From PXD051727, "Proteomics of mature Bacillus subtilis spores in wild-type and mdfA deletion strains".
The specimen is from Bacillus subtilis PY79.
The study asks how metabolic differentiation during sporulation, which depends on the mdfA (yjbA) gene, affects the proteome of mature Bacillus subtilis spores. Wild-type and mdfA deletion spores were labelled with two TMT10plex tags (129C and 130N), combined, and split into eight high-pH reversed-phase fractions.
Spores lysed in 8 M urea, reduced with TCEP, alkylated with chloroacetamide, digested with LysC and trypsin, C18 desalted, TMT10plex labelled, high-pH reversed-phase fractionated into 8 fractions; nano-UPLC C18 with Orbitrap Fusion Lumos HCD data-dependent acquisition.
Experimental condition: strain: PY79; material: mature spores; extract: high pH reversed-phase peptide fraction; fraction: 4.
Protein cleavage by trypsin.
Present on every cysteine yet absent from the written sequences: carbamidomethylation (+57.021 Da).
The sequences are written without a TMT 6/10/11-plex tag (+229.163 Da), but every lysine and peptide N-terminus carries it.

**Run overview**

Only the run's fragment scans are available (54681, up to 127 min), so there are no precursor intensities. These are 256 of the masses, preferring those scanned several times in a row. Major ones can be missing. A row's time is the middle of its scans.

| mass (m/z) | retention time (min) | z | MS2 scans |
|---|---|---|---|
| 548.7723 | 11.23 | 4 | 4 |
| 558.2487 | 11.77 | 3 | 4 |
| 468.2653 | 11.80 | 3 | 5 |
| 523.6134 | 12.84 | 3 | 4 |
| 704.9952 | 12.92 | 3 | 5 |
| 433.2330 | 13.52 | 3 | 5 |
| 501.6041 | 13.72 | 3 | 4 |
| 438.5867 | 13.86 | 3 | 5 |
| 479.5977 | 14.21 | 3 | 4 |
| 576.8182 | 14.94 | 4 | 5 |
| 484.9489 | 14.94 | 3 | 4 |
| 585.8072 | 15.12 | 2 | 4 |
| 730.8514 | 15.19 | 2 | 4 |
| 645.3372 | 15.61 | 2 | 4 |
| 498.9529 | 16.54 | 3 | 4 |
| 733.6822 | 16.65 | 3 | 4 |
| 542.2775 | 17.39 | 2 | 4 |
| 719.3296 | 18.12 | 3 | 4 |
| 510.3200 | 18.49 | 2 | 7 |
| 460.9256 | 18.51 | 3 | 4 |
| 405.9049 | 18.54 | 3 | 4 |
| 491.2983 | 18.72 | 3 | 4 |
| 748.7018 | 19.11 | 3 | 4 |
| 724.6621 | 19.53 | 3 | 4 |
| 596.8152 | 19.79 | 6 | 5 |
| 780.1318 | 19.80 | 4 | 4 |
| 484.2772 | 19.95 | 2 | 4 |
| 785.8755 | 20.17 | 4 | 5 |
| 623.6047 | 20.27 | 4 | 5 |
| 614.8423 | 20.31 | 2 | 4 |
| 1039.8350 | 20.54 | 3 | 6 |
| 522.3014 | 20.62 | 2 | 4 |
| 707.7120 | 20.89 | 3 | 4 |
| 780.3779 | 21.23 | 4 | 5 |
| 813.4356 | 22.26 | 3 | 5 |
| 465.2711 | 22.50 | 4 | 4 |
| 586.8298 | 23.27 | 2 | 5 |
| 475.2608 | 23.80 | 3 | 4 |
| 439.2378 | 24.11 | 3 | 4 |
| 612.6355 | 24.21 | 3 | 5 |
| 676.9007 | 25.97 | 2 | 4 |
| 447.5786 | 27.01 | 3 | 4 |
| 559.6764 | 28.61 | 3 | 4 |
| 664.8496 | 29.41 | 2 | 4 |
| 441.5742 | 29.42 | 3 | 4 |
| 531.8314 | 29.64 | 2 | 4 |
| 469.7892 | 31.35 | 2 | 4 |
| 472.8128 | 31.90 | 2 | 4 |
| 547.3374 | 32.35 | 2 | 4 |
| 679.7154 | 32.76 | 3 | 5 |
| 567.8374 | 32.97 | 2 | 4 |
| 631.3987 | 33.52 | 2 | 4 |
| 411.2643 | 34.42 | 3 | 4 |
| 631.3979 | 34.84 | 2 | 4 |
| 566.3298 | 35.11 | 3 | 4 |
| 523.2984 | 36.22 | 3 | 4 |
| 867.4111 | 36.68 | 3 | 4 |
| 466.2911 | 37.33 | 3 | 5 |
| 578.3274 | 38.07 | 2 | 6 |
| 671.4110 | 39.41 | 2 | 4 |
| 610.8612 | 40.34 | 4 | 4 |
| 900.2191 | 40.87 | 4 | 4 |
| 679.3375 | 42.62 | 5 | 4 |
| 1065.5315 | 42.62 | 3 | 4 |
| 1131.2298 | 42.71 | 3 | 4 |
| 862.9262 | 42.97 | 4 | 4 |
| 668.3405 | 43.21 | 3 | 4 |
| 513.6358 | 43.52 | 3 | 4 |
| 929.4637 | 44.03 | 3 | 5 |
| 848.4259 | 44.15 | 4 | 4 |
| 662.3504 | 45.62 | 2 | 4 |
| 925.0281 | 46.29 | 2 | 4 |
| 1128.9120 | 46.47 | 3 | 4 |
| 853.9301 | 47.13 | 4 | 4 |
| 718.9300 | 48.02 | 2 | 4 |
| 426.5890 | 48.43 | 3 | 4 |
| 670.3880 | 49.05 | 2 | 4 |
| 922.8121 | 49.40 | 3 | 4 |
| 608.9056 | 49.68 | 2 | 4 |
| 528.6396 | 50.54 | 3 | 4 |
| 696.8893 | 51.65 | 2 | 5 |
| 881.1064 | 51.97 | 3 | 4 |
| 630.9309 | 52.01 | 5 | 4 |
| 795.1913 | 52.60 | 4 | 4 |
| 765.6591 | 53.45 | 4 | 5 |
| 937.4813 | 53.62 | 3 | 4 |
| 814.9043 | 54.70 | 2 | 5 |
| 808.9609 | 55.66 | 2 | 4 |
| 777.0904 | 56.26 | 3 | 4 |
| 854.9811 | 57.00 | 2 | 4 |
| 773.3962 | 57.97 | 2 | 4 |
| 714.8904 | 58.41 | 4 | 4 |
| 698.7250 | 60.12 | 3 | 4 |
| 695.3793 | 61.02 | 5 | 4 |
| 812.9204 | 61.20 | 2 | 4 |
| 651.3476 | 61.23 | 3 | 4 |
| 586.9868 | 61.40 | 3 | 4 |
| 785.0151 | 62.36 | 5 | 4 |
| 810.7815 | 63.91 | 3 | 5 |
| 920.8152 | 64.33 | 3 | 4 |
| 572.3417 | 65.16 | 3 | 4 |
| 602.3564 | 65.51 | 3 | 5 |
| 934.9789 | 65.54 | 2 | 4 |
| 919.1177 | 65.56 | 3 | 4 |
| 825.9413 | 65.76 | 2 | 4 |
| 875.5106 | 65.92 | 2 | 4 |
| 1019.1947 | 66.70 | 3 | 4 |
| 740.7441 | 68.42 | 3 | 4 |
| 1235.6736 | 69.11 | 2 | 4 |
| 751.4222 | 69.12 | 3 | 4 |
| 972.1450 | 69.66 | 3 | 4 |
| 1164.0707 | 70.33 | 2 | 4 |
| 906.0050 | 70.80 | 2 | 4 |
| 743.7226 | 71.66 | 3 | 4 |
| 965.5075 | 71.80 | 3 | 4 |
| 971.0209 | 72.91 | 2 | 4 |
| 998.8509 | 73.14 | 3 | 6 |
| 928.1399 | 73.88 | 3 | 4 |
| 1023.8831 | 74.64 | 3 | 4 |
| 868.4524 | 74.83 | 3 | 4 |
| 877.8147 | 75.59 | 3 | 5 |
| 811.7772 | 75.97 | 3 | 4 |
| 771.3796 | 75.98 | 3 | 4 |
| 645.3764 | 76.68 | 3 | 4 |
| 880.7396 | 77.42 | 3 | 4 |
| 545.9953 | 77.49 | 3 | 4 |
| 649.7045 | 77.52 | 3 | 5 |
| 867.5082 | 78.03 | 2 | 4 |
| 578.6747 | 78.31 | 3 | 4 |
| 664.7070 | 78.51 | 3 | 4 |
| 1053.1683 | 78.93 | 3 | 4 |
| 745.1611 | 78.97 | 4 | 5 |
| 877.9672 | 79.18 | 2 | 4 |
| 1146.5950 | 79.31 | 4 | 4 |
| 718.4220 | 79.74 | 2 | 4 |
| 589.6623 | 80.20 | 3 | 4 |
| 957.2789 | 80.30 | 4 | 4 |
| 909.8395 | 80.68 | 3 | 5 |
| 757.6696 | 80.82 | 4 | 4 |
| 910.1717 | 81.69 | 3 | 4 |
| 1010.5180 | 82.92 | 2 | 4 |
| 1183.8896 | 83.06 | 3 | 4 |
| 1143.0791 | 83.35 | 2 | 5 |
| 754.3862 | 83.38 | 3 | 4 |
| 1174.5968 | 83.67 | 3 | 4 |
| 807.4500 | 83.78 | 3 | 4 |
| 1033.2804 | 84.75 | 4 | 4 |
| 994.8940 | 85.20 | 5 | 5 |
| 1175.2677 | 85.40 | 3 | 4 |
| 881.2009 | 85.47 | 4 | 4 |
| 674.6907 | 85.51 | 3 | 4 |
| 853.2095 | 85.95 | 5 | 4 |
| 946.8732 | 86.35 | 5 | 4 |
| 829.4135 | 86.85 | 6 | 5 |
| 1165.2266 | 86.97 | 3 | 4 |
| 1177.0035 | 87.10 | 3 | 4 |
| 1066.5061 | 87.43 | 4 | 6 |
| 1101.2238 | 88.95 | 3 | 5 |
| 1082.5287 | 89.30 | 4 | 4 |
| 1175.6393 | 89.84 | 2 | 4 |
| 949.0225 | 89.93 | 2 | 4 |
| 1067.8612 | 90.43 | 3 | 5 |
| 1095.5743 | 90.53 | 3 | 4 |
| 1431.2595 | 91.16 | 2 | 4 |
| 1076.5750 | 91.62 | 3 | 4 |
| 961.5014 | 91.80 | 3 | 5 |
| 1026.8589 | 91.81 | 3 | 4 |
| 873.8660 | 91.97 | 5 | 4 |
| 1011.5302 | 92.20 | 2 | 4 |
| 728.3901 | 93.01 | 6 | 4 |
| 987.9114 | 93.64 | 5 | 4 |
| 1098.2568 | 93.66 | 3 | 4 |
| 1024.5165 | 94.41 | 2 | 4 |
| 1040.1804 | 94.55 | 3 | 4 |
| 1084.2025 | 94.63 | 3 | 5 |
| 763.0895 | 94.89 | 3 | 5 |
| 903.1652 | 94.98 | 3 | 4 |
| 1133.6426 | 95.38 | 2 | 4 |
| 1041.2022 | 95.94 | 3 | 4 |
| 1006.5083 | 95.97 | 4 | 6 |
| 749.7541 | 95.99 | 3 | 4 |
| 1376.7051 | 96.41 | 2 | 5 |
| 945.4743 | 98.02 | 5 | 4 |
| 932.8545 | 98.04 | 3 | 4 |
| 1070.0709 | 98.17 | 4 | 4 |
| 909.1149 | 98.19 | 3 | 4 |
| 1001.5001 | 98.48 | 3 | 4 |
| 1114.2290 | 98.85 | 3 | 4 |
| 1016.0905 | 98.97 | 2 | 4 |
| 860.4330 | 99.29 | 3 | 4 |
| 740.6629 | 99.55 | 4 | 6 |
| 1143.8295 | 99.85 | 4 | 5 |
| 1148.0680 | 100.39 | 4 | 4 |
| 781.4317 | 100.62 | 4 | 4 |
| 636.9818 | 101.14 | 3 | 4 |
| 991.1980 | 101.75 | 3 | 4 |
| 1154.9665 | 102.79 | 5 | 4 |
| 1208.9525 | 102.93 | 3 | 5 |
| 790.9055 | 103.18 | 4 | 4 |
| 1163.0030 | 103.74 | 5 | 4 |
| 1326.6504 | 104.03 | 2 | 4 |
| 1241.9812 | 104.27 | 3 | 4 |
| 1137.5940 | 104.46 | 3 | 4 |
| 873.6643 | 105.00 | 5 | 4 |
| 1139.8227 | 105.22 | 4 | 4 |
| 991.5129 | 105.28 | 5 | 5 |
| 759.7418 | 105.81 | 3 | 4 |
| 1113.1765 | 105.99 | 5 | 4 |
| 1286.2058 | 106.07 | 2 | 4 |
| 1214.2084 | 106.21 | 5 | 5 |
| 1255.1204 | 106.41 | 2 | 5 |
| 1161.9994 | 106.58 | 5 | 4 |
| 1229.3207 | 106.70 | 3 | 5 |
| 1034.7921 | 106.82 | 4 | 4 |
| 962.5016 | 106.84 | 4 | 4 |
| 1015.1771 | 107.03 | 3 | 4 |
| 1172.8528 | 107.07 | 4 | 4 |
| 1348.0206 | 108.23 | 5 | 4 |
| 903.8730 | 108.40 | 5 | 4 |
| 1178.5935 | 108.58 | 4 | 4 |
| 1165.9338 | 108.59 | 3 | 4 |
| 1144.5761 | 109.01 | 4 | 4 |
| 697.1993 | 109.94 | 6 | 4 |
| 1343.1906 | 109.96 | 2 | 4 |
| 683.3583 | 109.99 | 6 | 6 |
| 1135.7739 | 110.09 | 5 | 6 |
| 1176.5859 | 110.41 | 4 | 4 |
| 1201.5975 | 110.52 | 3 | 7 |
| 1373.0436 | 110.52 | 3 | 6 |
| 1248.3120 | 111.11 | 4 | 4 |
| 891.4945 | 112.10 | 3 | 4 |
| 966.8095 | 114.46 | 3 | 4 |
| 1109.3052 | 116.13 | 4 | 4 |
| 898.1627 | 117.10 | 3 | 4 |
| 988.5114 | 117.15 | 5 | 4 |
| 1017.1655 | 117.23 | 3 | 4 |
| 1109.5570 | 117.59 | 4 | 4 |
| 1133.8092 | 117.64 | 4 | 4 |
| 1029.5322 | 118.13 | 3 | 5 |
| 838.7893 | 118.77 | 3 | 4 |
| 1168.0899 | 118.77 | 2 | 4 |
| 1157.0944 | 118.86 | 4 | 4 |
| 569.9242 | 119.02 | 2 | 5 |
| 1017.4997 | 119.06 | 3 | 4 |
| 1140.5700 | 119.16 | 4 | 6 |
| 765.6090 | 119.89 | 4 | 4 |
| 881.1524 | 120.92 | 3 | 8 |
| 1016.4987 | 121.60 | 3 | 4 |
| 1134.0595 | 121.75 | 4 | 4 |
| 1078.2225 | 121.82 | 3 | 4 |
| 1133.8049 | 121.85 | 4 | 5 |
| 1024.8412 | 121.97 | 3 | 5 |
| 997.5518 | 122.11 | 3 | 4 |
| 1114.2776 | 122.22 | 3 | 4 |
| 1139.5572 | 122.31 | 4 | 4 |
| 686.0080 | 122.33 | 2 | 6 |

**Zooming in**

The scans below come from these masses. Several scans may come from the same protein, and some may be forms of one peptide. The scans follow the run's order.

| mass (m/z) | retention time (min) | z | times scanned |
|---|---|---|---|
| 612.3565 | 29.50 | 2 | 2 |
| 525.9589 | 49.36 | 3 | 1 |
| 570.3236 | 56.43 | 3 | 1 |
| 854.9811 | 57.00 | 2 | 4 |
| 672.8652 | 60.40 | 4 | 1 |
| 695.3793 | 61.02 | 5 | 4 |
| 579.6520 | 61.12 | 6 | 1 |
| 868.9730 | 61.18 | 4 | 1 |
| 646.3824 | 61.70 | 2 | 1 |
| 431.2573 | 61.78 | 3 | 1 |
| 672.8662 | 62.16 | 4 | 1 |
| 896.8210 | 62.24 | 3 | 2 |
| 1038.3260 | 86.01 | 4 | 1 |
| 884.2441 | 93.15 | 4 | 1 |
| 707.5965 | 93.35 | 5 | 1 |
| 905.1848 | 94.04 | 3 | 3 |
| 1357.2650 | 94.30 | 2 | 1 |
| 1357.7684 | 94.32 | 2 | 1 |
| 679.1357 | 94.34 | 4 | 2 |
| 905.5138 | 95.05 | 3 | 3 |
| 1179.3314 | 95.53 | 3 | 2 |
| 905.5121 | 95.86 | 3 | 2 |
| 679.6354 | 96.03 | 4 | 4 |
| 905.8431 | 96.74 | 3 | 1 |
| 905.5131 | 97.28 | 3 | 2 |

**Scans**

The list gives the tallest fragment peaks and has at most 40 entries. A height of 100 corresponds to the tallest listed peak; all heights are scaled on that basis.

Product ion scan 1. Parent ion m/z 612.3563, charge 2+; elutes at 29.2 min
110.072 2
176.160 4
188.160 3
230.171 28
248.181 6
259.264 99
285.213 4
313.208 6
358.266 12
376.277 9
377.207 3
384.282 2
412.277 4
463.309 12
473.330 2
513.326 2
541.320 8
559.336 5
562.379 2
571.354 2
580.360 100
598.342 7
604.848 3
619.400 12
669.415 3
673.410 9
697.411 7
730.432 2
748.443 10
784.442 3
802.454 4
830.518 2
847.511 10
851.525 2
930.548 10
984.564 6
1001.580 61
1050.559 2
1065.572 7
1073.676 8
Peak assignments:
- 376.277: y1
- 463.309: y2
- 562.379: y3
- 619.400: y4
- 748.443: y5
- 847.511: y6
- 377.207: b1
- 358.266: y1-H2O
- 730.432: y5-H2O
- 412.277: b2-CH4SO
- 541.320: b3-CH4SO
- 598.342: b4-CH4SO
- 697.411: b5-CH4SO
- 784.442: b6-CH4SO
- 580.360: precursor-CH4SO++
- 230.171: tag ion
Matches:
1. M(ox)VEGVSK [0.90]

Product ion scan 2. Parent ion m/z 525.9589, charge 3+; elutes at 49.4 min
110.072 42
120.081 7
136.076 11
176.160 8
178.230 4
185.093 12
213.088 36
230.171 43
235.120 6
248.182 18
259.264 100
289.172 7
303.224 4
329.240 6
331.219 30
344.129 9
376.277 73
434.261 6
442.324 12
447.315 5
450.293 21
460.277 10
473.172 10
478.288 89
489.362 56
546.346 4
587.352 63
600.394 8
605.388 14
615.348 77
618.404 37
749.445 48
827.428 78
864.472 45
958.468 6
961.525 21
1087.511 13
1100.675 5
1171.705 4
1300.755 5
Peak assignments:
- 376.277: y1
- 489.362: y2
- 618.404: y3
- 749.445: y4
- 864.472: y5
- 961.525: y6
- 331.219: b1
- 478.288: b2
- 615.348: b3
- 827.428: b5
- 958.468: b6
- 1087.511: b7
- 600.394: y3-H2O
- 460.277: b2-H2O
- 303.224: a1
- 450.293: a2
- 587.352: a3
- 185.093: PD-CO internal
- 213.088: PD internal
- 235.120: HP internal
- 344.129: PDM internal
- 473.172: PDME internal
- 110.072: H immonium
- 120.081: F immonium
- 230.171: tag ion
Matches:
1. TFHPDMEIK [0.99]

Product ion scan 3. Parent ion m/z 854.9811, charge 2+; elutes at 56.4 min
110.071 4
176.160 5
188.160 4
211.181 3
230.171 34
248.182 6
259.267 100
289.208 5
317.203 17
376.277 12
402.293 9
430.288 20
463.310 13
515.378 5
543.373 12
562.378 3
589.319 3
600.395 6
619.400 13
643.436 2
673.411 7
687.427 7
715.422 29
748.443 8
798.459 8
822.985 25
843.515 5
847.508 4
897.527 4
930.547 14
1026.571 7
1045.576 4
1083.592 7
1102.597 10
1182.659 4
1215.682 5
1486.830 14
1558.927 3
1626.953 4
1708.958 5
Compared with scan 1, this peptide measures about 485.25 Da heavier. The peaks in common include scan 1's y1, y2, y3, y4, y5 and y6.
Peak assignments:
- 376.277: y1
- 463.310: y2
- 562.378: y3
- 619.400: y4
- 748.443: y5
- 847.508: y6
- 317.203: b1
- 430.288: b2
- 543.373: b3
- 600.395: b4
- 715.422: b5
- 930.547: y7-CH4SO
- 1045.576: y8-CH4SO
- 1102.597: y9-CH4SO
- 1215.682: y10-CH4SO
- 798.459: b6-CH4SO
- 897.527: b7-CH4SO
- 1026.571: b8-CH4SO
- 1083.592: b9-CH4SO
- 1182.659: b10-CH4SO
- 289.208: a1
- 402.293: a2
- 515.378: a3
- 687.427: a5
- 822.985: precursor-CH4SO++
- 1708.958: precursor
- 230.171: tag ion
Matches:
1. SLLGN(deam)M(ox)VEGVSK [0.99]

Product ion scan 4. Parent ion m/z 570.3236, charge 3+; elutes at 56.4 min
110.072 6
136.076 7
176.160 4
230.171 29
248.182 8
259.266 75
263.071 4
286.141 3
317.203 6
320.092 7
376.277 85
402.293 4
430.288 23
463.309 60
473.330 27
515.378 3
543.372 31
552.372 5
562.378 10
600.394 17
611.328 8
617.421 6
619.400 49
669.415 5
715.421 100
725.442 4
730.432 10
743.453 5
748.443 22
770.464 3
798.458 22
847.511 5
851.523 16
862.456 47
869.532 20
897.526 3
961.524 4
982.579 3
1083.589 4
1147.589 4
Same neutral mass as scan 3, at another charge and at about the same time. Shared peaks include scan 3's b4, b5, y1, y2, y3, y4, y5 and y6.
Peak assignments:
- 376.277: y1
- 463.309: y2
- 562.378: y3
- 619.400: y4
- 748.443: y5
- 847.511: y6
- 317.203: b1
- 430.288: b2
- 543.372: b3
- 600.394: b4
- 715.421: b5
- 862.456: b6
- 961.524: b7
- 1147.589: b9
- 730.432: y5-H2O
- 798.458: b6-CH4SO
- 897.526: b7-CH4SO
- 1083.589: b9-CH4SO
- 402.293: a2
- 515.378: a3
- 263.071: N(deam)M(ox) internal
- 286.141: LGN(deam) internal
- 320.092: GN(deam)M(ox) internal
- 230.171: tag ion
Matches:
1. SLLGN(deam)M(ox)VEGVSK [0.99]

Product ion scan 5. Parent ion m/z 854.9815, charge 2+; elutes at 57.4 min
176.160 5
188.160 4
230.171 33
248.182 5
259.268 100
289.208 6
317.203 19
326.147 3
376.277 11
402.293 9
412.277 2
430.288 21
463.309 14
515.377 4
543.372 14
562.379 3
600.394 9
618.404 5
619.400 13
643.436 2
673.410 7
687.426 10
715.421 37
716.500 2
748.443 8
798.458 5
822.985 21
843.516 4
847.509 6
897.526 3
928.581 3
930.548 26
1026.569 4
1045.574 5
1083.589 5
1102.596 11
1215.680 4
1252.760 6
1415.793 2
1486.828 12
Same neutral mass as scan 4, in a different charge state. Recurring here: that scan's b4, b5, y1, y2, y3, y4, y5 and y6.
Peak assignments:
- 376.277: y1
- 463.309: y2
- 562.379: y3
- 619.400: y4
- 748.443: y5
- 847.509: y6
- 317.203: b1
- 430.288: b2
- 543.372: b3
- 600.394: b4
- 715.421: b5
- 930.548: y7-CH4SO
- 1045.574: y8-CH4SO
- 1102.596: y9-CH4SO
- 1215.680: y10-CH4SO
- 412.277: b2-H2O
- 798.458: b6-CH4SO
- 897.526: b7-CH4SO
- 1026.569: b8-CH4SO
- 1083.589: b9-CH4SO
- 289.208: a1
- 402.293: a2
- 515.377: a3
- 687.426: a5
- 822.985: precursor-CH4SO++
- 230.171: tag ion
Matches:
1. SLLGN(deam)M(ox)VEGVSK [0.99]

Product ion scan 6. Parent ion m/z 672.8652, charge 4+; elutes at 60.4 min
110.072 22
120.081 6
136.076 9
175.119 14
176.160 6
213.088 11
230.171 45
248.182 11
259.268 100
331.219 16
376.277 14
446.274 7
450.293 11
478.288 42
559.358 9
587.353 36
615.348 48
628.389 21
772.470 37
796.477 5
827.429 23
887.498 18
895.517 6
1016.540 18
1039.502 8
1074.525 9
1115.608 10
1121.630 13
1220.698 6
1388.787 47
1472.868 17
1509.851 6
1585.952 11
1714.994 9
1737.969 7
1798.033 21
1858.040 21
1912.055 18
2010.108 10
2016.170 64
Against scan 2, the neutral mass is about 1112.58 Da heavier. Recurring here: scan 2's b1, b2, b3 and b5.
Peak assignments:
- 175.119: y1
- 446.274: y4
- 559.358: y5
- 772.470: y7
- 887.498: y8
- 1016.540: y9
- 1115.608: y10
- 1472.868: y11
- 1585.952: y12
- 1714.994: y13
- 331.219: b1
- 478.288: b2
- 615.348: b3
- 827.429: b5
- 1798.033: y14-CH4SO
- 2010.108: y16-CH4SO
- 1039.502: b7-CH4SO
- 1509.851: b9-CH4SO
- 1737.969: b11-CH4SO
- 450.293: a2
- 587.353: a3
- 213.088: PD internal
- 110.072: H immonium
- 120.081: F immonium
- 230.171: tag ion
Matches:
1. TFHPDM(ox)EIKVEDNVLTVAR [0.99]

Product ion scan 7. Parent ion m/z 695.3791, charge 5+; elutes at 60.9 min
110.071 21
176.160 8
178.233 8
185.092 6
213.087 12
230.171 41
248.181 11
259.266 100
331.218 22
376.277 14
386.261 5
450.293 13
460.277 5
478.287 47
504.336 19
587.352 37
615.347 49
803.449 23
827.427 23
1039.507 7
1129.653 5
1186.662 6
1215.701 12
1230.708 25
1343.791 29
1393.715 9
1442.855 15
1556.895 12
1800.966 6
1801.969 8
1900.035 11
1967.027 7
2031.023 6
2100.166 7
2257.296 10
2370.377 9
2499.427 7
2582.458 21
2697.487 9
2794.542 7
Relative to scan 6, the neutral mass is about 784.43 Da heavier. Shared peaks include that scan's b1, b2, b3 and b5. Moved by the same mass: that scan's y4 to 1230.708 (y9 here), y5 to 1343.791 (y10 here), y7 to 1556.895 (y12 here), y9 to 1800.966 (y14 here), y10 to 1900.035 (y15 here).
Peak assignments:
- 376.277: y1
- 504.336: y2
- 803.449: y5
- 1129.653: y8
- 1230.708: y9
- 1343.791: y10
- 1442.855: y11
- 1556.895: y12
- 1800.966: y14
- 1900.035: y15
- 2257.296: y16
- 2370.377: y17
- 2499.427: y18
- 331.218: b1
- 478.287: b2
- 615.347: b3
- 827.427: b5
- 1801.969: b11
- 2031.023: b13
- 2582.458: y19-CH4SO
- 2697.487: y20-CH4SO
- 2794.542: y21-CH4SO
- 460.277: b2-H2O
- 1039.507: b7-CH4SO
- 1967.027: b13-CH4SO
- 450.293: a2
- 587.352: a3
- 185.092: PS internal
- 213.087: PD internal
- 110.071: H immonium
- 230.171: tag ion
Matches:
1. TFHPDM(ox)EIKVEDNVLTVARPSDQK [0.99]

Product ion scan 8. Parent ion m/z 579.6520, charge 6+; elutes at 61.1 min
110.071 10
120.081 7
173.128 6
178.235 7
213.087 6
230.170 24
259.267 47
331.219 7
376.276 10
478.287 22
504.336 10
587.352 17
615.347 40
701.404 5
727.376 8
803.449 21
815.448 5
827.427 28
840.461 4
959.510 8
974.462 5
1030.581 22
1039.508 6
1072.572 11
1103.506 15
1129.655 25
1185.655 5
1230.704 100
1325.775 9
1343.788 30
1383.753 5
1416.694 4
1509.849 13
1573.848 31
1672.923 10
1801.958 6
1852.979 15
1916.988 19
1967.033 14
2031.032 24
Same neutral mass as scan 7, at another charge and at about the same time. Shared peaks include scan 7's b11, b13, y1, y2, y5, y8, y9 and y10.
Peak assignments:
- 376.276: y1
- 504.336: y2
- 803.449: y5
- 1030.581: y7
- 1129.655: y8
- 1230.704: y9
- 1343.788: y10
- 331.219: b1
- 478.287: b2
- 615.347: b3
- 827.427: b5
- 974.462: b6
- 1103.506: b7
- 1573.848: b9
- 1672.923: b10
- 1801.958: b11
- 1916.988: b12
- 2031.032: b13
- 1325.775: y10-H2O
- 1039.508: b7-CH4SO
- 1509.849: b9-CH4SO
- 1852.979: b12-CH4SO
- 1967.033: b13-CH4SO
- 587.352: a3
- 213.087: PD internal
- 701.404: KVED internal
- 959.510: PDM(ox)EIK internal
- 110.071: H immonium
- 120.081: F immonium
- 230.170: tag ion
Matches:
1. TFHPDM(ox)EIKVEDNVLTVARPSDQK [0.99]

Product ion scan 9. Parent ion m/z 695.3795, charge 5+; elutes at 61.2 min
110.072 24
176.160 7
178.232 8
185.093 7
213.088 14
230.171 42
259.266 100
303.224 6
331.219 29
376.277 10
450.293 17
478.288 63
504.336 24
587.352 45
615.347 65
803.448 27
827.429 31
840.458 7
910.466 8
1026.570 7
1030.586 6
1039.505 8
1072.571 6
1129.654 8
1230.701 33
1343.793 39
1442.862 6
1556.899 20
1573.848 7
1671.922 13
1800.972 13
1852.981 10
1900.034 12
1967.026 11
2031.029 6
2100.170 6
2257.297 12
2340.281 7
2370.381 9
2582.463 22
The same precursor as scan 7 and at about the same time. Shared peaks include that scan's y9, y10, y11, y12, y14, y15, y16 and y17.
Peak assignments:
- 376.277: y1
- 504.336: y2
- 803.448: y5
- 1030.586: y7
- 1129.654: y8
- 1230.701: y9
- 1343.793: y10
- 1442.862: y11
- 1556.899: y12
- 1671.922: y13
- 1800.972: y14
- 1900.034: y15
- 2257.297: y16
- 2370.381: y17
- 331.219: b1
- 478.288: b2
- 615.347: b3
- 827.429: b5
- 1573.848: b9
- 2031.029: b13
- 2582.463: y19-CH4SO
- 910.466: b6-CH4SO
- 1039.505: b7-CH4SO
- 1852.981: b12-CH4SO
- 1967.026: b13-CH4SO
- 303.224: a1
- 450.293: a2
- 587.352: a3
- 185.093: PS internal
- 213.088: PD internal
- 110.072: H immonium
- 230.171: tag ion
Matches:
1. TFHPDM(ox)EIKVEDNVLTVARPSDQK [0.99]

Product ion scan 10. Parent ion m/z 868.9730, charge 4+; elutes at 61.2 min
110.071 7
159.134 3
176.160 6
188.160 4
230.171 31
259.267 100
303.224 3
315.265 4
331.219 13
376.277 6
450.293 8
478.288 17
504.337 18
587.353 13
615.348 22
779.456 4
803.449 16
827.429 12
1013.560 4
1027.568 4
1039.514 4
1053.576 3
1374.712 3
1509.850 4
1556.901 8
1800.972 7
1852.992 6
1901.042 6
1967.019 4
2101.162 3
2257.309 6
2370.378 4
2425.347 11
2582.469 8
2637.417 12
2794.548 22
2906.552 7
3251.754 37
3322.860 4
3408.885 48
Same neutral mass as scan 9, at another charge and at about the same time. Recurring here: scan 9's b5, y1, y2, y5, y12, y14, y16 and y17.
Peak assignments:
- 376.277: y1
- 504.337: y2
- 803.449: y5
- 1556.901: y12
- 1800.972: y14
- 2257.309: y16
- 2370.378: y17
- 331.219: b1
- 478.288: b2
- 615.348: b3
- 827.429: b5
- 1013.560: y7-NH3
- 2582.469: y19-CH4SO
- 2794.548: y21-CH4SO
- 1039.514: b7-CH4SO
- 1509.850: b9-CH4SO
- 1852.992: b12-CH4SO
- 303.224: a1
- 450.293: a2
- 587.353: a3
- 110.071: H immonium
- 230.171: tag ion
Matches:
1. TFHPDM(ox)EIKVEDNVLTVARPSDQK [0.90]

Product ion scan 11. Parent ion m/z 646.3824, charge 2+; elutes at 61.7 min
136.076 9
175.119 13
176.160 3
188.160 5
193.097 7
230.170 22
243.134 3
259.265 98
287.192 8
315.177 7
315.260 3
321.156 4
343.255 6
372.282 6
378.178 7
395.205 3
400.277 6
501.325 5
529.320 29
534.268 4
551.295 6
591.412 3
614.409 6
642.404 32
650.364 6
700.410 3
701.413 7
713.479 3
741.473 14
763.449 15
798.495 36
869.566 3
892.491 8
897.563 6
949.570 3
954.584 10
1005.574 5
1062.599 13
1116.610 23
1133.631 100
Peak assignments:
- 175.119: y1
- 395.205: y3
- 551.295: y5
- 650.364: y6
- 763.449: y7
- 892.491: y8
- 1005.574: y9
- 287.192: b1
- 400.277: b2
- 529.320: b3
- 642.404: b4
- 741.473: b5
- 798.495: b6
- 897.563: b7
- 954.584: b8
- 321.156: y2-NH3
- 378.178: y3-NH3
- 534.268: y5-NH3
- 372.282: a2
- 501.325: a3
- 614.409: a4
- 713.479: a5
- 869.566: a7
- 243.134: LE internal
- 136.076: Y immonium
- 230.170: tag ion
Matches:
1. GLELVGVGYR [0.99]

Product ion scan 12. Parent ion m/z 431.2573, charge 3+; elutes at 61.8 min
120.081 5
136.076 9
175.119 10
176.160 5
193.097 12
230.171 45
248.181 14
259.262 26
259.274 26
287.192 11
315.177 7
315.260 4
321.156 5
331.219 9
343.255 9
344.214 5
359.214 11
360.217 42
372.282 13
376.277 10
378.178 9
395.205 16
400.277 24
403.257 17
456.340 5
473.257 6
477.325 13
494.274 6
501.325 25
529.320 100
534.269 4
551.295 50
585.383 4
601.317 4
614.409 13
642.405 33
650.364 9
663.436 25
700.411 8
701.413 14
The same neutral mass as scan 11, in a different charge state and at about the same time. Recurring here: scan 11's b1, b2, b3, b4, y1, y3, y5 and y6.
Peak assignments:
- 175.119: y1
- 395.205: y3
- 494.274: y4
- 551.295: y5
- 650.364: y6
- 287.192: b1
- 400.277: b2
- 529.320: b3
- 642.405: b4
- 321.156: y2-NH3
- 378.178: y3-NH3
- 534.269: y5-NH3
- 372.282: a2
- 501.325: a3
- 614.409: a4
- 136.076: Y immonium
- 230.171: tag ion
Matches:
1. GLELVGVGYR [0.99]

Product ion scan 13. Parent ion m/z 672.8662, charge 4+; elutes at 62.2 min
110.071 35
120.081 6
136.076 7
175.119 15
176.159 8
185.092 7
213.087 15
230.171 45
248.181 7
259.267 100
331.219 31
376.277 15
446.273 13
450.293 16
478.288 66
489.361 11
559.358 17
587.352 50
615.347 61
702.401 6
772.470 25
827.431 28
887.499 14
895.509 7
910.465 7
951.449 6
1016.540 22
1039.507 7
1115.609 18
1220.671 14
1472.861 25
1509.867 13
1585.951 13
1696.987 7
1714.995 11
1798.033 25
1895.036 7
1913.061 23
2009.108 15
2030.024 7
Same precursor as scan 6, but 2 min later. The peaks in common include scan 6's y5, y7, y8, y9, y10, y11, y12 and y13.
Peak assignments:
- 175.119: y1
- 446.273: y4
- 559.358: y5
- 772.470: y7
- 887.499: y8
- 1016.540: y9
- 1115.609: y10
- 1472.861: y11
- 1585.951: y12
- 1714.995: y13
- 331.219: b1
- 478.288: b2
- 615.347: b3
- 827.431: b5
- 1696.987: y13-H2O
- 1798.033: y14-CH4SO
- 1913.061: y15-CH4SO
- 910.465: b6-CH4SO
- 1039.507: b7-CH4SO
- 450.293: a2
- 587.352: a3
- 185.092: PD-CO internal
- 213.087: PD internal
- 110.071: H immonium
- 120.081: F immonium
- 230.171: tag ion
Matches:
1. TFHPDM(ox)EIKVEDNVLTVAR [0.99]

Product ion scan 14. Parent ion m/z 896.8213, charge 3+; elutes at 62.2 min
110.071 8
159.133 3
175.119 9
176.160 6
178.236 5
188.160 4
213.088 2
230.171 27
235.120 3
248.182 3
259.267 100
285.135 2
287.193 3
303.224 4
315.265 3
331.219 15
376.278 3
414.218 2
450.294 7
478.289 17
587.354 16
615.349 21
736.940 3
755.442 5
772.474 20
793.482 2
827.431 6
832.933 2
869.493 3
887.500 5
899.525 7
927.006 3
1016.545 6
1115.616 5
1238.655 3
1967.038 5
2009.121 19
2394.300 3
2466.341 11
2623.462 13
Same neutral mass as scan 13, in a different charge state and at about the same time. Recurring here: scan 13's b2, b3, b5, y1, y7, y8, y9 and y10.
Peak assignments:
- 175.119: y1
- 772.474: y7
- 887.500: y8
- 1016.545: y9
- 1115.616: y10
- 736.940: y11++
- 793.482: y12++
- 331.219: b1
- 478.289: b2
- 615.349: b3
- 827.431: b5
- 414.218: b5++
- 755.442: y7-NH3
- 869.493: y8-H2O
- 1967.038: b13-CH4SO
- 303.224: a1
- 450.294: a2
- 587.354: a3
- 110.071: H immonium
- 230.171: tag ion
Matches:
1. TFHPDM(ox)EIKVEDNVLTVAR [0.99]

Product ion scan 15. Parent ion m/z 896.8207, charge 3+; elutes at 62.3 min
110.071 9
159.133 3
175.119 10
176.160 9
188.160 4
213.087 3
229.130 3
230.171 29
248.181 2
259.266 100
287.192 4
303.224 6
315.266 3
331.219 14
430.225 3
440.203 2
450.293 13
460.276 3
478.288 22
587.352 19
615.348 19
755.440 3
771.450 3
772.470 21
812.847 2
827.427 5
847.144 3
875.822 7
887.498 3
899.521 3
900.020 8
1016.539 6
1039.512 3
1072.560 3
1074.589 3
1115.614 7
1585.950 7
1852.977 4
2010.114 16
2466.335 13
Same precursor as scan 14 and at about the same time. Shared peaks include that scan's b2, b3, b5, y1, y7, y8, y9 and y10.
Peak assignments:
- 175.119: y1
- 772.470: y7
- 887.498: y8
- 1016.539: y9
- 1115.614: y10
- 1585.950: y12
- 331.219: b1
- 478.288: b2
- 615.348: b3
- 827.427: b5
- 229.130: y2-NH3
- 755.440: y7-NH3
- 2010.114: y16-CH4SO
- 460.276: b2-H2O
- 1039.512: b7-CH4SO
- 303.224: a1
- 450.293: a2
- 587.352: a3
- 213.087: PD internal
- 110.071: H immonium
- 230.171: tag ion
Matches:
1. TFHPDM(ox)EIKVEDNVLTVAR [0.99]

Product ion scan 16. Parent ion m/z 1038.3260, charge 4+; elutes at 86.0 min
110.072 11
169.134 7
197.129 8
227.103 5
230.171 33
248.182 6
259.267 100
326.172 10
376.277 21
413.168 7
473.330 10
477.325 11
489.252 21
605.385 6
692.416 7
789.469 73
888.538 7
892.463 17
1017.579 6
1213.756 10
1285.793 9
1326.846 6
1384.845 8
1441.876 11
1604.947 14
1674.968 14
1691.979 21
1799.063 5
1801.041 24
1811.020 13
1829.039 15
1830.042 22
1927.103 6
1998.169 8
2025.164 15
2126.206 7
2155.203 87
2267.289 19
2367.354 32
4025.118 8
Peak assignments:
- 376.277: y1
- 477.325: y2
- 605.385: y3
- 692.416: y4
- 789.469: y5
- 888.538: y6
- 1017.579: y7
- 489.252: b3
- 1285.793: b8
- 1441.876: b10
- 1604.947: b11
- 1691.979: b12
- 1829.039: b13
- 2025.164: b15
- 2267.289: b17
- 1811.020: b13-H2O
- 1801.041: a13
- 169.134: PV-CO internal
- 197.129: PV internal
- 227.103: PE internal
- 326.172: PVE internal
- 413.168: PEEG internal
- 110.072: H immonium
- 230.171: tag ion
- 1830.042: b13 M+1
Matches:
1. SGN(deam)KLVLNVGYSHPVEIVPEEGIEIEVPSQTK [0.95]

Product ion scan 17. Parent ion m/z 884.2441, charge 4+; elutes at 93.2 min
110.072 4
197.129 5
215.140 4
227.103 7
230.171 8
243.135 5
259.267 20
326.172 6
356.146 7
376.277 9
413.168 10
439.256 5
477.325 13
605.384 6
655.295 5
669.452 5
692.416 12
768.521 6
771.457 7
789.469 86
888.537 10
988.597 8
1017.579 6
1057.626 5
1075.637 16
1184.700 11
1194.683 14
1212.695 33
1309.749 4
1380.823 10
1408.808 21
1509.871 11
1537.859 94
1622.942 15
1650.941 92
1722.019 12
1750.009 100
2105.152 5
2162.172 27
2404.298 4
Relative to scan 16, the neutral mass is about 616.33 Da lighter. Recurring here: scan 16's y1, y2, y3, y4, y5, y6 and y7. Shifted by that mass: that scan's b8 to 669.452 (b4 here), b11 to 988.597 (b7 here), b12 to 1075.637 (b8 here), b13 to 1212.695 (b9 here), b15 to 1408.808 (b11 here).
Peak assignments:
- 376.277: y1
- 477.325: y2
- 605.384: y3
- 692.416: y4
- 789.469: y5
- 888.537: y6
- 1017.579: y7
- 669.452: b4
- 768.521: b5
- 988.597: b7
- 1075.637: b8
- 1212.695: b9
- 1309.749: b10
- 1408.808: b11
- 1537.859: b12
- 1650.941: b13
- 1750.009: b14
- 2105.152: b17
- 2162.172: b18
- 2404.298: b20
- 771.457: y5-H2O
- 1057.626: b8-H2O
- 1194.683: b9-H2O
- 1184.700: a9
- 1380.823: a11
- 1509.871: a12
- 1622.942: a13
- 1722.019: a14
- 197.129: PV internal
- 215.140: EI-CO internal
- 227.103: PE internal
- 243.135: EI internal
- 326.172: PVE internal
- 356.146: PEE internal
- 413.168: PEEG internal
- 439.256: PVEI internal
- 655.295: PEEGIE internal
- 110.072: H immonium
- 230.171: tag ion
Matches:
1. LVLNVGYSHPVEIVPEEGIEIEVPSQTK [0.99]

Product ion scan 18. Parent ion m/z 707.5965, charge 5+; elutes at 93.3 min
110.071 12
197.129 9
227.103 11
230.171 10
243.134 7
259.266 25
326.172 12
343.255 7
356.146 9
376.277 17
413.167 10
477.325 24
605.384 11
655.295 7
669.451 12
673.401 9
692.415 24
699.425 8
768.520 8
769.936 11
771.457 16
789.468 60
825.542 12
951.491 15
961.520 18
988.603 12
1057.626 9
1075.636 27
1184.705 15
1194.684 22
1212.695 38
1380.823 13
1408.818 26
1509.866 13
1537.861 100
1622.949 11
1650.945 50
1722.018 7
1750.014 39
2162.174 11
The same neutral mass as scan 17, in a different charge state and at about the same time. Recurring here: that scan's b13, b14, b18, y1, y2, y3, y4 and y5.
Peak assignments:
- 376.277: y1
- 477.325: y2
- 605.384: y3
- 692.415: y4
- 789.468: y5
- 343.255: b1
- 669.451: b4
- 768.520: b5
- 825.542: b6
- 988.603: b7
- 1075.636: b8
- 1212.695: b9
- 1408.818: b11
- 1537.861: b12
- 1650.945: b13
- 1750.014: b14
- 2162.174: b18
- 771.457: y5-H2O
- 1057.626: b8-H2O
- 1194.684: b9-H2O
- 1184.705: a9
- 1380.823: a11
- 1509.866: a12
- 1622.949: a13
- 1722.018: a14
- 197.129: PV internal
- 227.103: PE internal
- 243.134: EI internal
- 326.172: PVE internal
- 356.146: PEE internal
- 413.167: PEEG internal
- 655.295: PEEGIE internal
- 110.071: H immonium
- 230.171: tag ion
Matches:
1. LVLNVGYSHPVEIVPEEGIEIEVPSQTK [0.99]

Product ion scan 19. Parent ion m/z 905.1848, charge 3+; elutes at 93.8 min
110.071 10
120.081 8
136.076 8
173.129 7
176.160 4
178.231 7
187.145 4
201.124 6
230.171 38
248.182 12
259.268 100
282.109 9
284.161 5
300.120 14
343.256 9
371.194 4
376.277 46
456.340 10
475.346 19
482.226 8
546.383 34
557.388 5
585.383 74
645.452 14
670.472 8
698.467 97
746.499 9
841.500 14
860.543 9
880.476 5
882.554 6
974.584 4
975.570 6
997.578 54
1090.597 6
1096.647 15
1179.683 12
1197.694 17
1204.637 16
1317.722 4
Peak assignments:
- 376.277: y1
- 475.346: y2
- 546.383: y3
- 645.452: y4
- 746.499: y5
- 860.543: y6
- 974.584: y7
- 343.256: b1
- 456.340: b2
- 585.383: b3
- 698.467: b4
- 882.554: b6
- 997.578: b7
- 1096.647: b8
- 1197.694: b9
- 1179.683: b9-H2O
- 557.388: a3
- 670.472: a4
- 173.129: VT-CO internal
- 201.124: VT internal
- 282.109: PSD-H2O internal
- 300.120: PSD internal
- 230.171: tag ion
Matches:
1. LLEIPSDVTVTLNDNNTVAVK [0.99]

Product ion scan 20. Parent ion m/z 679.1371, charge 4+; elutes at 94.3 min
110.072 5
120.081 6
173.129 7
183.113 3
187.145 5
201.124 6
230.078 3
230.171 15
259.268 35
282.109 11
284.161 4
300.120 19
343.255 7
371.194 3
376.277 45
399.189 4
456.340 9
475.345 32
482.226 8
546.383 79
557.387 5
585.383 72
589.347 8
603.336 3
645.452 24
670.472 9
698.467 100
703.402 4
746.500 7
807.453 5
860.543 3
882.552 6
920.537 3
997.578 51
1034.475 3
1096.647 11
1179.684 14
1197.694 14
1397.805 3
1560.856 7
Same neutral mass as scan 19, in a different charge state and at about the same time. Recurring here: that scan's b8, b9, y1, y2, y3, y4, y5 and y6.
Peak assignments:
- 376.277: y1
- 475.345: y2
- 546.383: y3
- 645.452: y4
- 746.500: y5
- 860.543: y6
- 343.255: b1
- 456.340: b2
- 585.383: b3
- 698.467: b4
- 882.552: b6
- 997.578: b7
- 1096.647: b8
- 1197.694: b9
- 1397.805: b11
- 1179.684: b9-H2O
- 557.387: a3
- 670.472: a4
- 173.129: VT-CO internal
- 183.113: VT-H2O internal
- 201.124: VT internal
- 230.078: ND internal
- 282.109: PSD-H2O internal
- 300.120: PSD internal
- 399.189: PSDV internal
- 230.171: tag ion
Matches:
1. LLEIPSDVTVTLNDNNTVAVK [0.99]

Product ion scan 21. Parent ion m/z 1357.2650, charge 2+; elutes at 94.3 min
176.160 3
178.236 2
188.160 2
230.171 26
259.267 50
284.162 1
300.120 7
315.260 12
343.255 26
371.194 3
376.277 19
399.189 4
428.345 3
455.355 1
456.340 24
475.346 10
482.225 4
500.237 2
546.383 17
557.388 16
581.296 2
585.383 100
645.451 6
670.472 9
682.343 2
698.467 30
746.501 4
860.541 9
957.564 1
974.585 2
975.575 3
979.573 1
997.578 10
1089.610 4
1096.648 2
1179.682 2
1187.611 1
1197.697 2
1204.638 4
The same neutral mass as scan 20, in a different charge state and at about the same time. The peaks in common include that scan's b8, b9, y1, y2, y3, y4, y5 and y6.
Peak assignments:
- 376.277: y1
- 475.346: y2
- 546.383: y3
- 645.451: y4
- 746.501: y5
- 860.541: y6
- 974.585: y7
- 1089.610: y8
- 343.255: b1
- 456.340: b2
- 585.383: b3
- 698.467: b4
- 997.578: b7
- 1096.648: b8
- 1197.697: b9
- 957.564: y7-NH3
- 979.573: b7-H2O
- 1179.682: b9-H2O
- 315.260: a1
- 428.345: a2
- 557.388: a3
- 670.472: a4
- 300.120: PSD internal
- 399.189: PSDV internal
- 500.237: PSDVT internal
- 230.171: tag ion
Matches:
1. LLEIPSDVTVTLNDNNTVAVK [0.90]

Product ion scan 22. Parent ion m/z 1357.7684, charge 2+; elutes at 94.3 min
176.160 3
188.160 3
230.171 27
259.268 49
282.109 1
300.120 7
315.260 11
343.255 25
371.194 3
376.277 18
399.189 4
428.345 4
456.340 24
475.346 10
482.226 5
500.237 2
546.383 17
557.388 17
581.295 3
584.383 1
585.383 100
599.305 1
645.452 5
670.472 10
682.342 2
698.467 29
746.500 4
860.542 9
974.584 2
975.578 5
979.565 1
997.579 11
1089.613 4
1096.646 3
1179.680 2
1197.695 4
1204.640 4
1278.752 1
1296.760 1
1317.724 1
Against scan 19, this peptide measures about 0.99 Da heavier. The peaks in common include scan 19's b9, y1, y2, y3, y4, y5, y6 and y7.
Peak assignments:
- 376.277: y1
- 475.346: y2
- 546.383: y3
- 645.452: y4
- 746.500: y5
- 860.542: y6
- 974.584: y7
- 1089.613: y8
- 1204.640: y9
- 1317.724: y10
- 343.255: b1
- 456.340: b2
- 585.383: b3
- 698.467: b4
- 997.579: b7
- 1096.646: b8
- 1197.695: b9
- 1296.760: b10
- 979.565: b7-H2O
- 1179.680: b9-H2O
- 1278.752: b10-H2O
- 315.260: a1
- 428.345: a2
- 557.388: a3
- 670.472: a4
- 282.109: PSD-H2O internal
- 300.120: PSD internal
- 399.189: PSDV internal
- 500.237: PSDVT internal
- 599.305: PSDVTV internal
- 230.171: tag ion
Matches:
1. LLEIPSDVTVTLN(deam)DNNTVAVK [0.80]
2. LLEIPSDVTVTLNDN(deam)NTVAVK [0.05]

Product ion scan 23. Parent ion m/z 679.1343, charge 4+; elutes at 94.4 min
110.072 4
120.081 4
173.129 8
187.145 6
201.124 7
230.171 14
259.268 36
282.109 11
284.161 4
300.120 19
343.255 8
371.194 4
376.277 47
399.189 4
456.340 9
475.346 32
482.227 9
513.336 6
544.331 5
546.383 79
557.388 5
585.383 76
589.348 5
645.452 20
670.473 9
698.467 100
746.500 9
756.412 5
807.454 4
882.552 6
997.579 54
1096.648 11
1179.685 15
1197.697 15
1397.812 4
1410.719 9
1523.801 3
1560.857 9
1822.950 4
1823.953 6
The same neutral mass as scan 21, in a different charge state and at about the same time. The peaks in common include that scan's b7, b8, b9, y1, y2, y3, y4 and y5.
Peak assignments:
- 376.277: y1
- 475.346: y2
- 546.383: y3
- 645.452: y4
- 746.500: y5
- 343.255: b1
- 456.340: b2
- 585.383: b3
- 698.467: b4
- 882.552: b6
- 997.579: b7
- 1096.648: b8
- 1197.697: b9
- 1397.812: b11
- 1179.685: b9-H2O
- 557.388: a3
- 670.473: a4
- 173.129: VT-CO internal
- 201.124: VT internal
- 282.109: PSD-H2O internal
- 300.120: PSD internal
- 399.189: PSDV internal
- 230.171: tag ion
Matches:
1. LLEIPSDVTVTLNDNNTVAVK [0.90]

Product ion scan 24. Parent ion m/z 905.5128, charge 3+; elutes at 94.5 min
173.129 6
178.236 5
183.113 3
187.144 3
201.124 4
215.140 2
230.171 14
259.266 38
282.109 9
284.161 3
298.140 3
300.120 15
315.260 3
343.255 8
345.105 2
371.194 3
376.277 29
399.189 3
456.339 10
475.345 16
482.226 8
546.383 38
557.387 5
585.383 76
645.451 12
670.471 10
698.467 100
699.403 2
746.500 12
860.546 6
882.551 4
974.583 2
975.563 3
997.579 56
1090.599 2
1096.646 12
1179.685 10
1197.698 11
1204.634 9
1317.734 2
Against scan 19, the neutral mass is about 0.98 Da heavier. Shared peaks include that scan's b8, b9, y1, y2, y3, y4, y5 and y6. Shifted by that mass: scan 19's y7 to 975.563.
Peak assignments:
- 376.277: y1
- 475.345: y2
- 546.383: y3
- 645.451: y4
- 746.500: y5
- 860.546: y6
- 975.563: y7
- 1090.599: y8
- 1204.634: y9
- 1317.734: y10
- 343.255: b1
- 456.339: b2
- 585.383: b3
- 698.467: b4
- 882.551: b6
- 997.579: b7
- 1096.646: b8
- 1197.698: b9
- 1179.685: b9-H2O
- 315.260: a1
- 557.387: a3
- 670.471: a4
- 173.129: VT-CO internal
- 183.113: VT-H2O internal
- 187.144: TL-CO internal
- 201.124: VT internal
- 215.140: TL internal
- 282.109: PSD-H2O internal
- 300.120: PSD internal
- 345.105: NDN(deam) internal
- 399.189: PSDV internal
- 230.171: tag ion
Matches:
1. LLEIPSDVTVTLNDN(deam)NTVAVK [0.75]
2. LLEIPSDVTVTLN(deam)DNNTVAVK [0.10]
3. LLEIPSDVTVTLNDNN(deam)TVAVK [0.10]

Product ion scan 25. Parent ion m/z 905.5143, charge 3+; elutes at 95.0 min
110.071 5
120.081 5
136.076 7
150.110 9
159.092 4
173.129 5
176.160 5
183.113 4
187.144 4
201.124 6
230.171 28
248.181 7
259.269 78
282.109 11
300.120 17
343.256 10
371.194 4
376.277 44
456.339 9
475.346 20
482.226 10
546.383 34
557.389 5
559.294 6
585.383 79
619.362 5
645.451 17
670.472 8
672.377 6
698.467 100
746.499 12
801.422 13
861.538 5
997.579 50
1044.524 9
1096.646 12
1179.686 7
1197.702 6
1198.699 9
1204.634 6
Relative to scan 19, the neutral mass is about 0.99 Da heavier. Shared peaks include that scan's b7, b8, b9, y1, y2, y3, y4 and y5.
Peak assignments:
- 376.277: y1
- 475.346: y2
- 546.383: y3
- 645.451: y4
- 746.499: y5
- 1204.634: y9
- 343.256: b1
- 456.339: b2
- 585.383: b3
- 698.467: b4
- 997.579: b7
- 1096.646: b8
- 1197.702: b9
- 1179.686: b9-H2O
- 557.389: a3
- 670.472: a4
- 173.129: VT-CO internal
- 183.113: VT-H2O internal
- 201.124: VT internal
- 282.109: PSD-H2O internal
- 300.120: PSD internal
- 230.171: tag ion
Matches:
1. LLEIPSDVTVTLNDNN(deam)TVAVK [0.65]
2. LLEIPSDVTVTLN(deam)DNNTVAVK [0.20]
3. LLEIPSDVTVTLNDN(deam)NTVAVK [0.10]

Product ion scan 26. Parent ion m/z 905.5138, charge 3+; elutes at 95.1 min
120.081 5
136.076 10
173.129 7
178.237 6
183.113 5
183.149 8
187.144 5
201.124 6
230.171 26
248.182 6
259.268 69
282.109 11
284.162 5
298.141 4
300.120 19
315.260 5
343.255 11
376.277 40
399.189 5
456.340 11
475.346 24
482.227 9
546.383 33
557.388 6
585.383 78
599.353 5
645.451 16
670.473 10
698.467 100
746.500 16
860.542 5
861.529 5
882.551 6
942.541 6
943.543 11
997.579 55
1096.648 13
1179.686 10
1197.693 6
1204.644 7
Peak assignments:
- 376.277: y1
- 475.346: y2
- 546.383: y3
- 645.451: y4
- 746.500: y5
- 860.542: y6
- 1204.644: y9
- 343.255: b1
- 456.340: b2
- 585.383: b3
- 698.467: b4
- 882.551: b6
- 997.579: b7
- 1096.648: b8
- 1197.693: b9
- 1179.686: b9-H2O
- 315.260: a1
- 557.388: a3
- 670.473: a4
- 173.129: VT-CO internal
- 183.113: VT-H2O internal
- 201.124: VT internal
- 282.109: PSD-H2O internal
- 300.120: PSD internal
- 399.189: PSDV internal
- 230.171: tag ion
Matches:
1. LLEIPSDVTVTLN(deam)DNNTVAVK [0.40]
2. LLEIPSDVTVTLNDN(deam)NTVAVK [0.30]
3. LLEIPSDVTVTLNDNN(deam)TVAVK [0.30]

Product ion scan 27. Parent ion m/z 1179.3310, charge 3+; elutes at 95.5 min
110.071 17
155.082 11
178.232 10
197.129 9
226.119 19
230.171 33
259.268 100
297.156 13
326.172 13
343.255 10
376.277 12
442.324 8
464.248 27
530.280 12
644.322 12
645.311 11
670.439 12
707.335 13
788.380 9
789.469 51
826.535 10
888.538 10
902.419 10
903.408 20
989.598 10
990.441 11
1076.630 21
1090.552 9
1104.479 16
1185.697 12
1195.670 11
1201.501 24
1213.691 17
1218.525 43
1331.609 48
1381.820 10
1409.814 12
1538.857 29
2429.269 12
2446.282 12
Peak assignments:
- 376.277: y1
- 789.469: y5
- 888.538: y6
- 343.255: b1
- 442.324: b2
- 670.439: b4
- 826.535: b6
- 989.598: b7
- 1076.630: b8
- 1213.691: b9
- 1409.814: b11
- 1538.857: b12
- 1195.670: b9-H2O
- 1185.697: a9
- 1381.820: a11
- 326.172: PVE internal
- 110.071: H immonium
- 230.171: tag ion
Matches:
1. LVLN(deam)VGYSHPVEIVPEEGIEIEVPSQTK picked at isotope +1 [0.85]

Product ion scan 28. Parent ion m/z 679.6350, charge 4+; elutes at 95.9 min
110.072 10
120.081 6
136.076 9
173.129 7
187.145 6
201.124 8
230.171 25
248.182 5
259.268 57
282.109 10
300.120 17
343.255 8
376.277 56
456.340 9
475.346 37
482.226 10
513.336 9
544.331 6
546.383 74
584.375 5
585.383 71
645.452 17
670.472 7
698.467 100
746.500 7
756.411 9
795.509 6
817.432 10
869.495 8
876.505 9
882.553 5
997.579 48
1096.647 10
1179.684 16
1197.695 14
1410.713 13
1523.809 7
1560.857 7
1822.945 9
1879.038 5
Peak assignments:
- 376.277: y1
- 475.346: y2
- 546.383: y3
- 645.452: y4
- 746.500: y5
- 343.255: b1
- 456.340: b2
- 585.383: b3
- 698.467: b4
- 882.553: b6
- 997.579: b7
- 1096.647: b8
- 1197.695: b9
- 1179.684: b9-H2O
- 670.472: a4
- 173.129: VT-CO internal
- 201.124: VT internal
- 282.109: PSD-H2O internal
- 300.120: PSD internal
- 230.171: tag ion
Matches:
1. LLEIPSDVTVTLN(deam)DNNTVAVK picked at isotope +1 [0.35]
2. LLEIPSDVTVTLNDN(deam)NTVAVK picked at isotope +1 [0.35]
3. LLEIPSDVTVTLN(deam)DN(deam)NTVAVK [0.05]
4. LLEIPSDVTVTLN(deam)DNN(deam)TVAVK [0.05]

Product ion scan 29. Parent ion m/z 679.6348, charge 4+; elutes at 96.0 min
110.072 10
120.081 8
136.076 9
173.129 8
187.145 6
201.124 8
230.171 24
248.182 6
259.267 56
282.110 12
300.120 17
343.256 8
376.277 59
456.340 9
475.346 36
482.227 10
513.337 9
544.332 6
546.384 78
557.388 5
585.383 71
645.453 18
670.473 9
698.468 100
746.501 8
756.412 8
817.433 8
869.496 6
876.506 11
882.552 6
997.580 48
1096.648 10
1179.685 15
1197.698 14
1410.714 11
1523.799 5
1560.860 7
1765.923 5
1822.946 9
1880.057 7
Peak assignments:
- 376.277: y1
- 475.346: y2
- 546.384: y3
- 645.453: y4
- 746.501: y5
- 343.256: b1
- 456.340: b2
- 585.383: b3
- 698.468: b4
- 882.552: b6
- 997.580: b7
- 1096.648: b8
- 1197.698: b9
- 1179.685: b9-H2O
- 557.388: a3
- 670.473: a4
- 173.129: VT-CO internal
- 201.124: VT internal
- 282.110: PSD-H2O internal
- 300.120: PSD internal
- 230.171: tag ion
Matches:
1. LLEIPSDVTVTLN(deam)DNNTVAVK picked at isotope +1 [0.30]
2. LLEIPSDVTVTLNDN(deam)NTVAVK picked at isotope +1 [0.30]
3. LLEIPSDVTVTLN(deam)DN(deam)NTVAVK [0.10]
4. LLEIPSDVTVTLN(deam)DNN(deam)TVAVK [0.10]

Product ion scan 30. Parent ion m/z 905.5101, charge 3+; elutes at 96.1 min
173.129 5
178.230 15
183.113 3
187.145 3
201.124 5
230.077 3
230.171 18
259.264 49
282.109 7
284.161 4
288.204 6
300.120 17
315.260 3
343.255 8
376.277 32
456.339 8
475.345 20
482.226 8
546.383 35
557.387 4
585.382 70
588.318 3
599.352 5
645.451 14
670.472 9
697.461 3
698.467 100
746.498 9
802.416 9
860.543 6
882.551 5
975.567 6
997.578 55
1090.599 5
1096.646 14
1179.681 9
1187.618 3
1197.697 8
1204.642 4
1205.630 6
Against scan 19, the neutral mass is about 0.98 Da heavier. The peaks in common include that scan's b8, b9, y1, y2, y3, y4, y5 and y6. Shifted by that mass: that scan's y7 to 975.567.
Peak assignments:
- 376.277: y1
- 475.345: y2
- 546.383: y3
- 645.451: y4
- 746.498: y5
- 860.543: y6
- 975.567: y7
- 1090.599: y8
- 1204.642: y9
- 343.255: b1
- 456.339: b2
- 585.382: b3
- 698.467: b4
- 882.551: b6
- 997.578: b7
- 1096.646: b8
- 1197.697: b9
- 1187.618: y9-NH3
- 1179.681: b9-H2O
- 315.260: a1
- 557.387: a3
- 670.472: a4
- 173.129: VT-CO internal
- 183.113: VT-H2O internal
- 201.124: VT internal
- 230.077: ND internal
- 282.109: PSD-H2O internal
- 300.120: PSD internal
- 230.171: tag ion
Matches:
1. LLEIPSDVTVTLNDN(deam)NTVAVK [0.95]

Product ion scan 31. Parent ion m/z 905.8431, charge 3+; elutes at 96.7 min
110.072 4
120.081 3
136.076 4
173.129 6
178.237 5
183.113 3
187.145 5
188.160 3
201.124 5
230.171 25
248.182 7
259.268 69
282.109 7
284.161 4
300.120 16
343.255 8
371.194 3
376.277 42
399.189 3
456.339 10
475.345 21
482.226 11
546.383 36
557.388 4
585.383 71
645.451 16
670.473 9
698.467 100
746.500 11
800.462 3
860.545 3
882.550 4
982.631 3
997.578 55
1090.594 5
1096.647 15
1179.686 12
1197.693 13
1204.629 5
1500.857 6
Peak assignments:
- 376.277: y1
- 475.345: y2
- 546.383: y3
- 645.451: y4
- 746.500: y5
- 860.545: y6
- 1090.594: y8
- 1204.629: y9
- 343.255: b1
- 456.339: b2
- 585.383: b3
- 698.467: b4
- 882.550: b6
- 997.578: b7
- 1096.647: b8
- 1197.693: b9
- 1179.686: b9-H2O
- 557.388: a3
- 670.473: a4
- 173.129: VT-CO internal
- 183.113: VT-H2O internal
- 201.124: VT internal
- 282.109: PSD-H2O internal
- 300.120: PSD internal
- 399.189: PSDV internal
- 230.171: tag ion
Matches:
1. LLEIPSDVTVTLNDN(deam)NTVAVK picked at isotope +1 [0.75]
2. LLEIPSDVTVTLN(deam)DNNTVAVK picked at isotope +1 [0.05]
3. LLEIPSDVTVTLN(deam)DN(deam)NTVAVK [0.05]

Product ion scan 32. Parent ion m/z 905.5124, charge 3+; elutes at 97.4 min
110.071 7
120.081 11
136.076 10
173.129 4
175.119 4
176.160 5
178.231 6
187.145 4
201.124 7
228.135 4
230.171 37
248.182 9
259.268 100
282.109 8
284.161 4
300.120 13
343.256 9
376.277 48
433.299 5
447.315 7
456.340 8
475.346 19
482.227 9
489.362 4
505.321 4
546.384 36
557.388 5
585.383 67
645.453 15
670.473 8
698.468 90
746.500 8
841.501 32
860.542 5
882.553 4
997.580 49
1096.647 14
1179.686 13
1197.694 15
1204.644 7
The same precursor as scan 30. A modification may sit on another residue here, which would move the fragments between the two sites. The peaks in common include scan 30's b9, y1, y2, y3, y4, y5, y6 and y9.
Peak assignments:
- 376.277: y1
- 475.346: y2
- 546.384: y3
- 645.453: y4
- 746.500: y5
- 860.542: y6
- 1204.644: y9
- 343.256: b1
- 456.340: b2
- 585.383: b3
- 698.468: b4
- 882.553: b6
- 997.580: b7
- 1096.647: b8
- 1197.694: b9
- 1179.686: b9-H2O
- 557.388: a3
- 670.473: a4
- 173.129: VT-CO internal
- 201.124: VT internal
- 282.109: PSD-H2O internal
- 300.120: PSD internal
- 230.171: tag ion
Matches:
1. LLEIPSDVTVTLN(deam)DNNTVAVK [0.55]
2. LLEIPSDVTVTLNDN(deam)NTVAVK [0.40]

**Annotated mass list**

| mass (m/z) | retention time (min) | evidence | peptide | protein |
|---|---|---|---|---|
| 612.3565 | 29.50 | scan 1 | M(ox)VEGVSK | rplF |
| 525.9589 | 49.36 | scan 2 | TFHPDMEIK | rplF |
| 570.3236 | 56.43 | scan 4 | SLLGN(deam)M(ox)VEGVSK | rplF |
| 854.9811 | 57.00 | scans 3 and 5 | SLLGN(deam)M(ox)VEGVSK | rplF |
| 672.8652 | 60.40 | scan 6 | TFHPDM(ox)EIKVEDNVLTVAR | rplF |
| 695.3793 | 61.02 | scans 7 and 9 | TFHPDM(ox)EIKVEDNVLTVARPSDQK | rplF |
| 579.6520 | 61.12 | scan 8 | TFHPDM(ox)EIKVEDNVLTVARPSDQK | rplF |
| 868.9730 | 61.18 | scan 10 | TFHPDM(ox)EIKVEDNVLTVARPSDQK | rplF |
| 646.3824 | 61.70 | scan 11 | GLELVGVGYR | rplF |
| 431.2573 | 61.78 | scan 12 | GLELVGVGYR | rplF |
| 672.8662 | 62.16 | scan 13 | TFHPDM(ox)EIKVEDNVLTVAR | rplF |
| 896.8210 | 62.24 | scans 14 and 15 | TFHPDM(ox)EIKVEDNVLTVAR | rplF |
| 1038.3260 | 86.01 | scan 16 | SGN(deam)KLVLNVGYSHPVEIVPEEGIEIEVPSQTK | rplF |
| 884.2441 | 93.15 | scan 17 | LVLNVGYSHPVEIVPEEGIEIEVPSQTK | rplF |
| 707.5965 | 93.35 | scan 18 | LVLNVGYSHPVEIVPEEGIEIEVPSQTK | rplF |
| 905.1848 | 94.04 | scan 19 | LLEIPSDVTVTLNDNNTVAVK | rplF |
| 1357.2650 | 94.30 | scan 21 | LLEIPSDVTVTLNDNNTVAVK | rplF |
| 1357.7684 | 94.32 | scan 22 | LLEIPSDVTVTLN(deam)DNNTVAVK (uncertain) | rplF |
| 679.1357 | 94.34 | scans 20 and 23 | LLEIPSDVTVTLNDNNTVAVK | rplF |
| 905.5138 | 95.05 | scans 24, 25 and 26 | LLEIPSDVTVTLNDN(deam)NTVAVK (site uncertain) | rplF |
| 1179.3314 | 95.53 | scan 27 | LVLN(deam)VGYSHPVEIVPEEGIEIEVPSQTK picked at isotope +1 | rplF |
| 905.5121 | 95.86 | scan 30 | LLEIPSDVTVTLNDN(deam)NTVAVK | rplF |
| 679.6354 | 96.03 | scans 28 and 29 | LLEIPSDVTVTLN(deam)DNNTVAVK picked at isotope +1 (only a guess) | rplF, if the peptide is right |
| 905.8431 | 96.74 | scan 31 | LLEIPSDVTVTLNDN(deam)NTVAVK picked at isotope +1 (uncertain) | rplF |
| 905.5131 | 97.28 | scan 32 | LLEIPSDVTVTLN(deam)DNNTVAVK (site uncertain) | rplF |

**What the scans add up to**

- Scans 1, 2, 3, 4, 5, 6, 7, 8, 9, 10, 11, 12, 13, 14, 15, 16, 17, 18, 19, 20, 21, 22, 23, 24, 25, 26, 27, 30, 31 and 32: 9 peptides of Large ribosomal subunit protein uL6 (rplF, P46898). These scans cover residues 8-28, 37-60, 71-82, 87-96 and 100-131 of its 179 residues. Scans 28 and 29 may belong here too.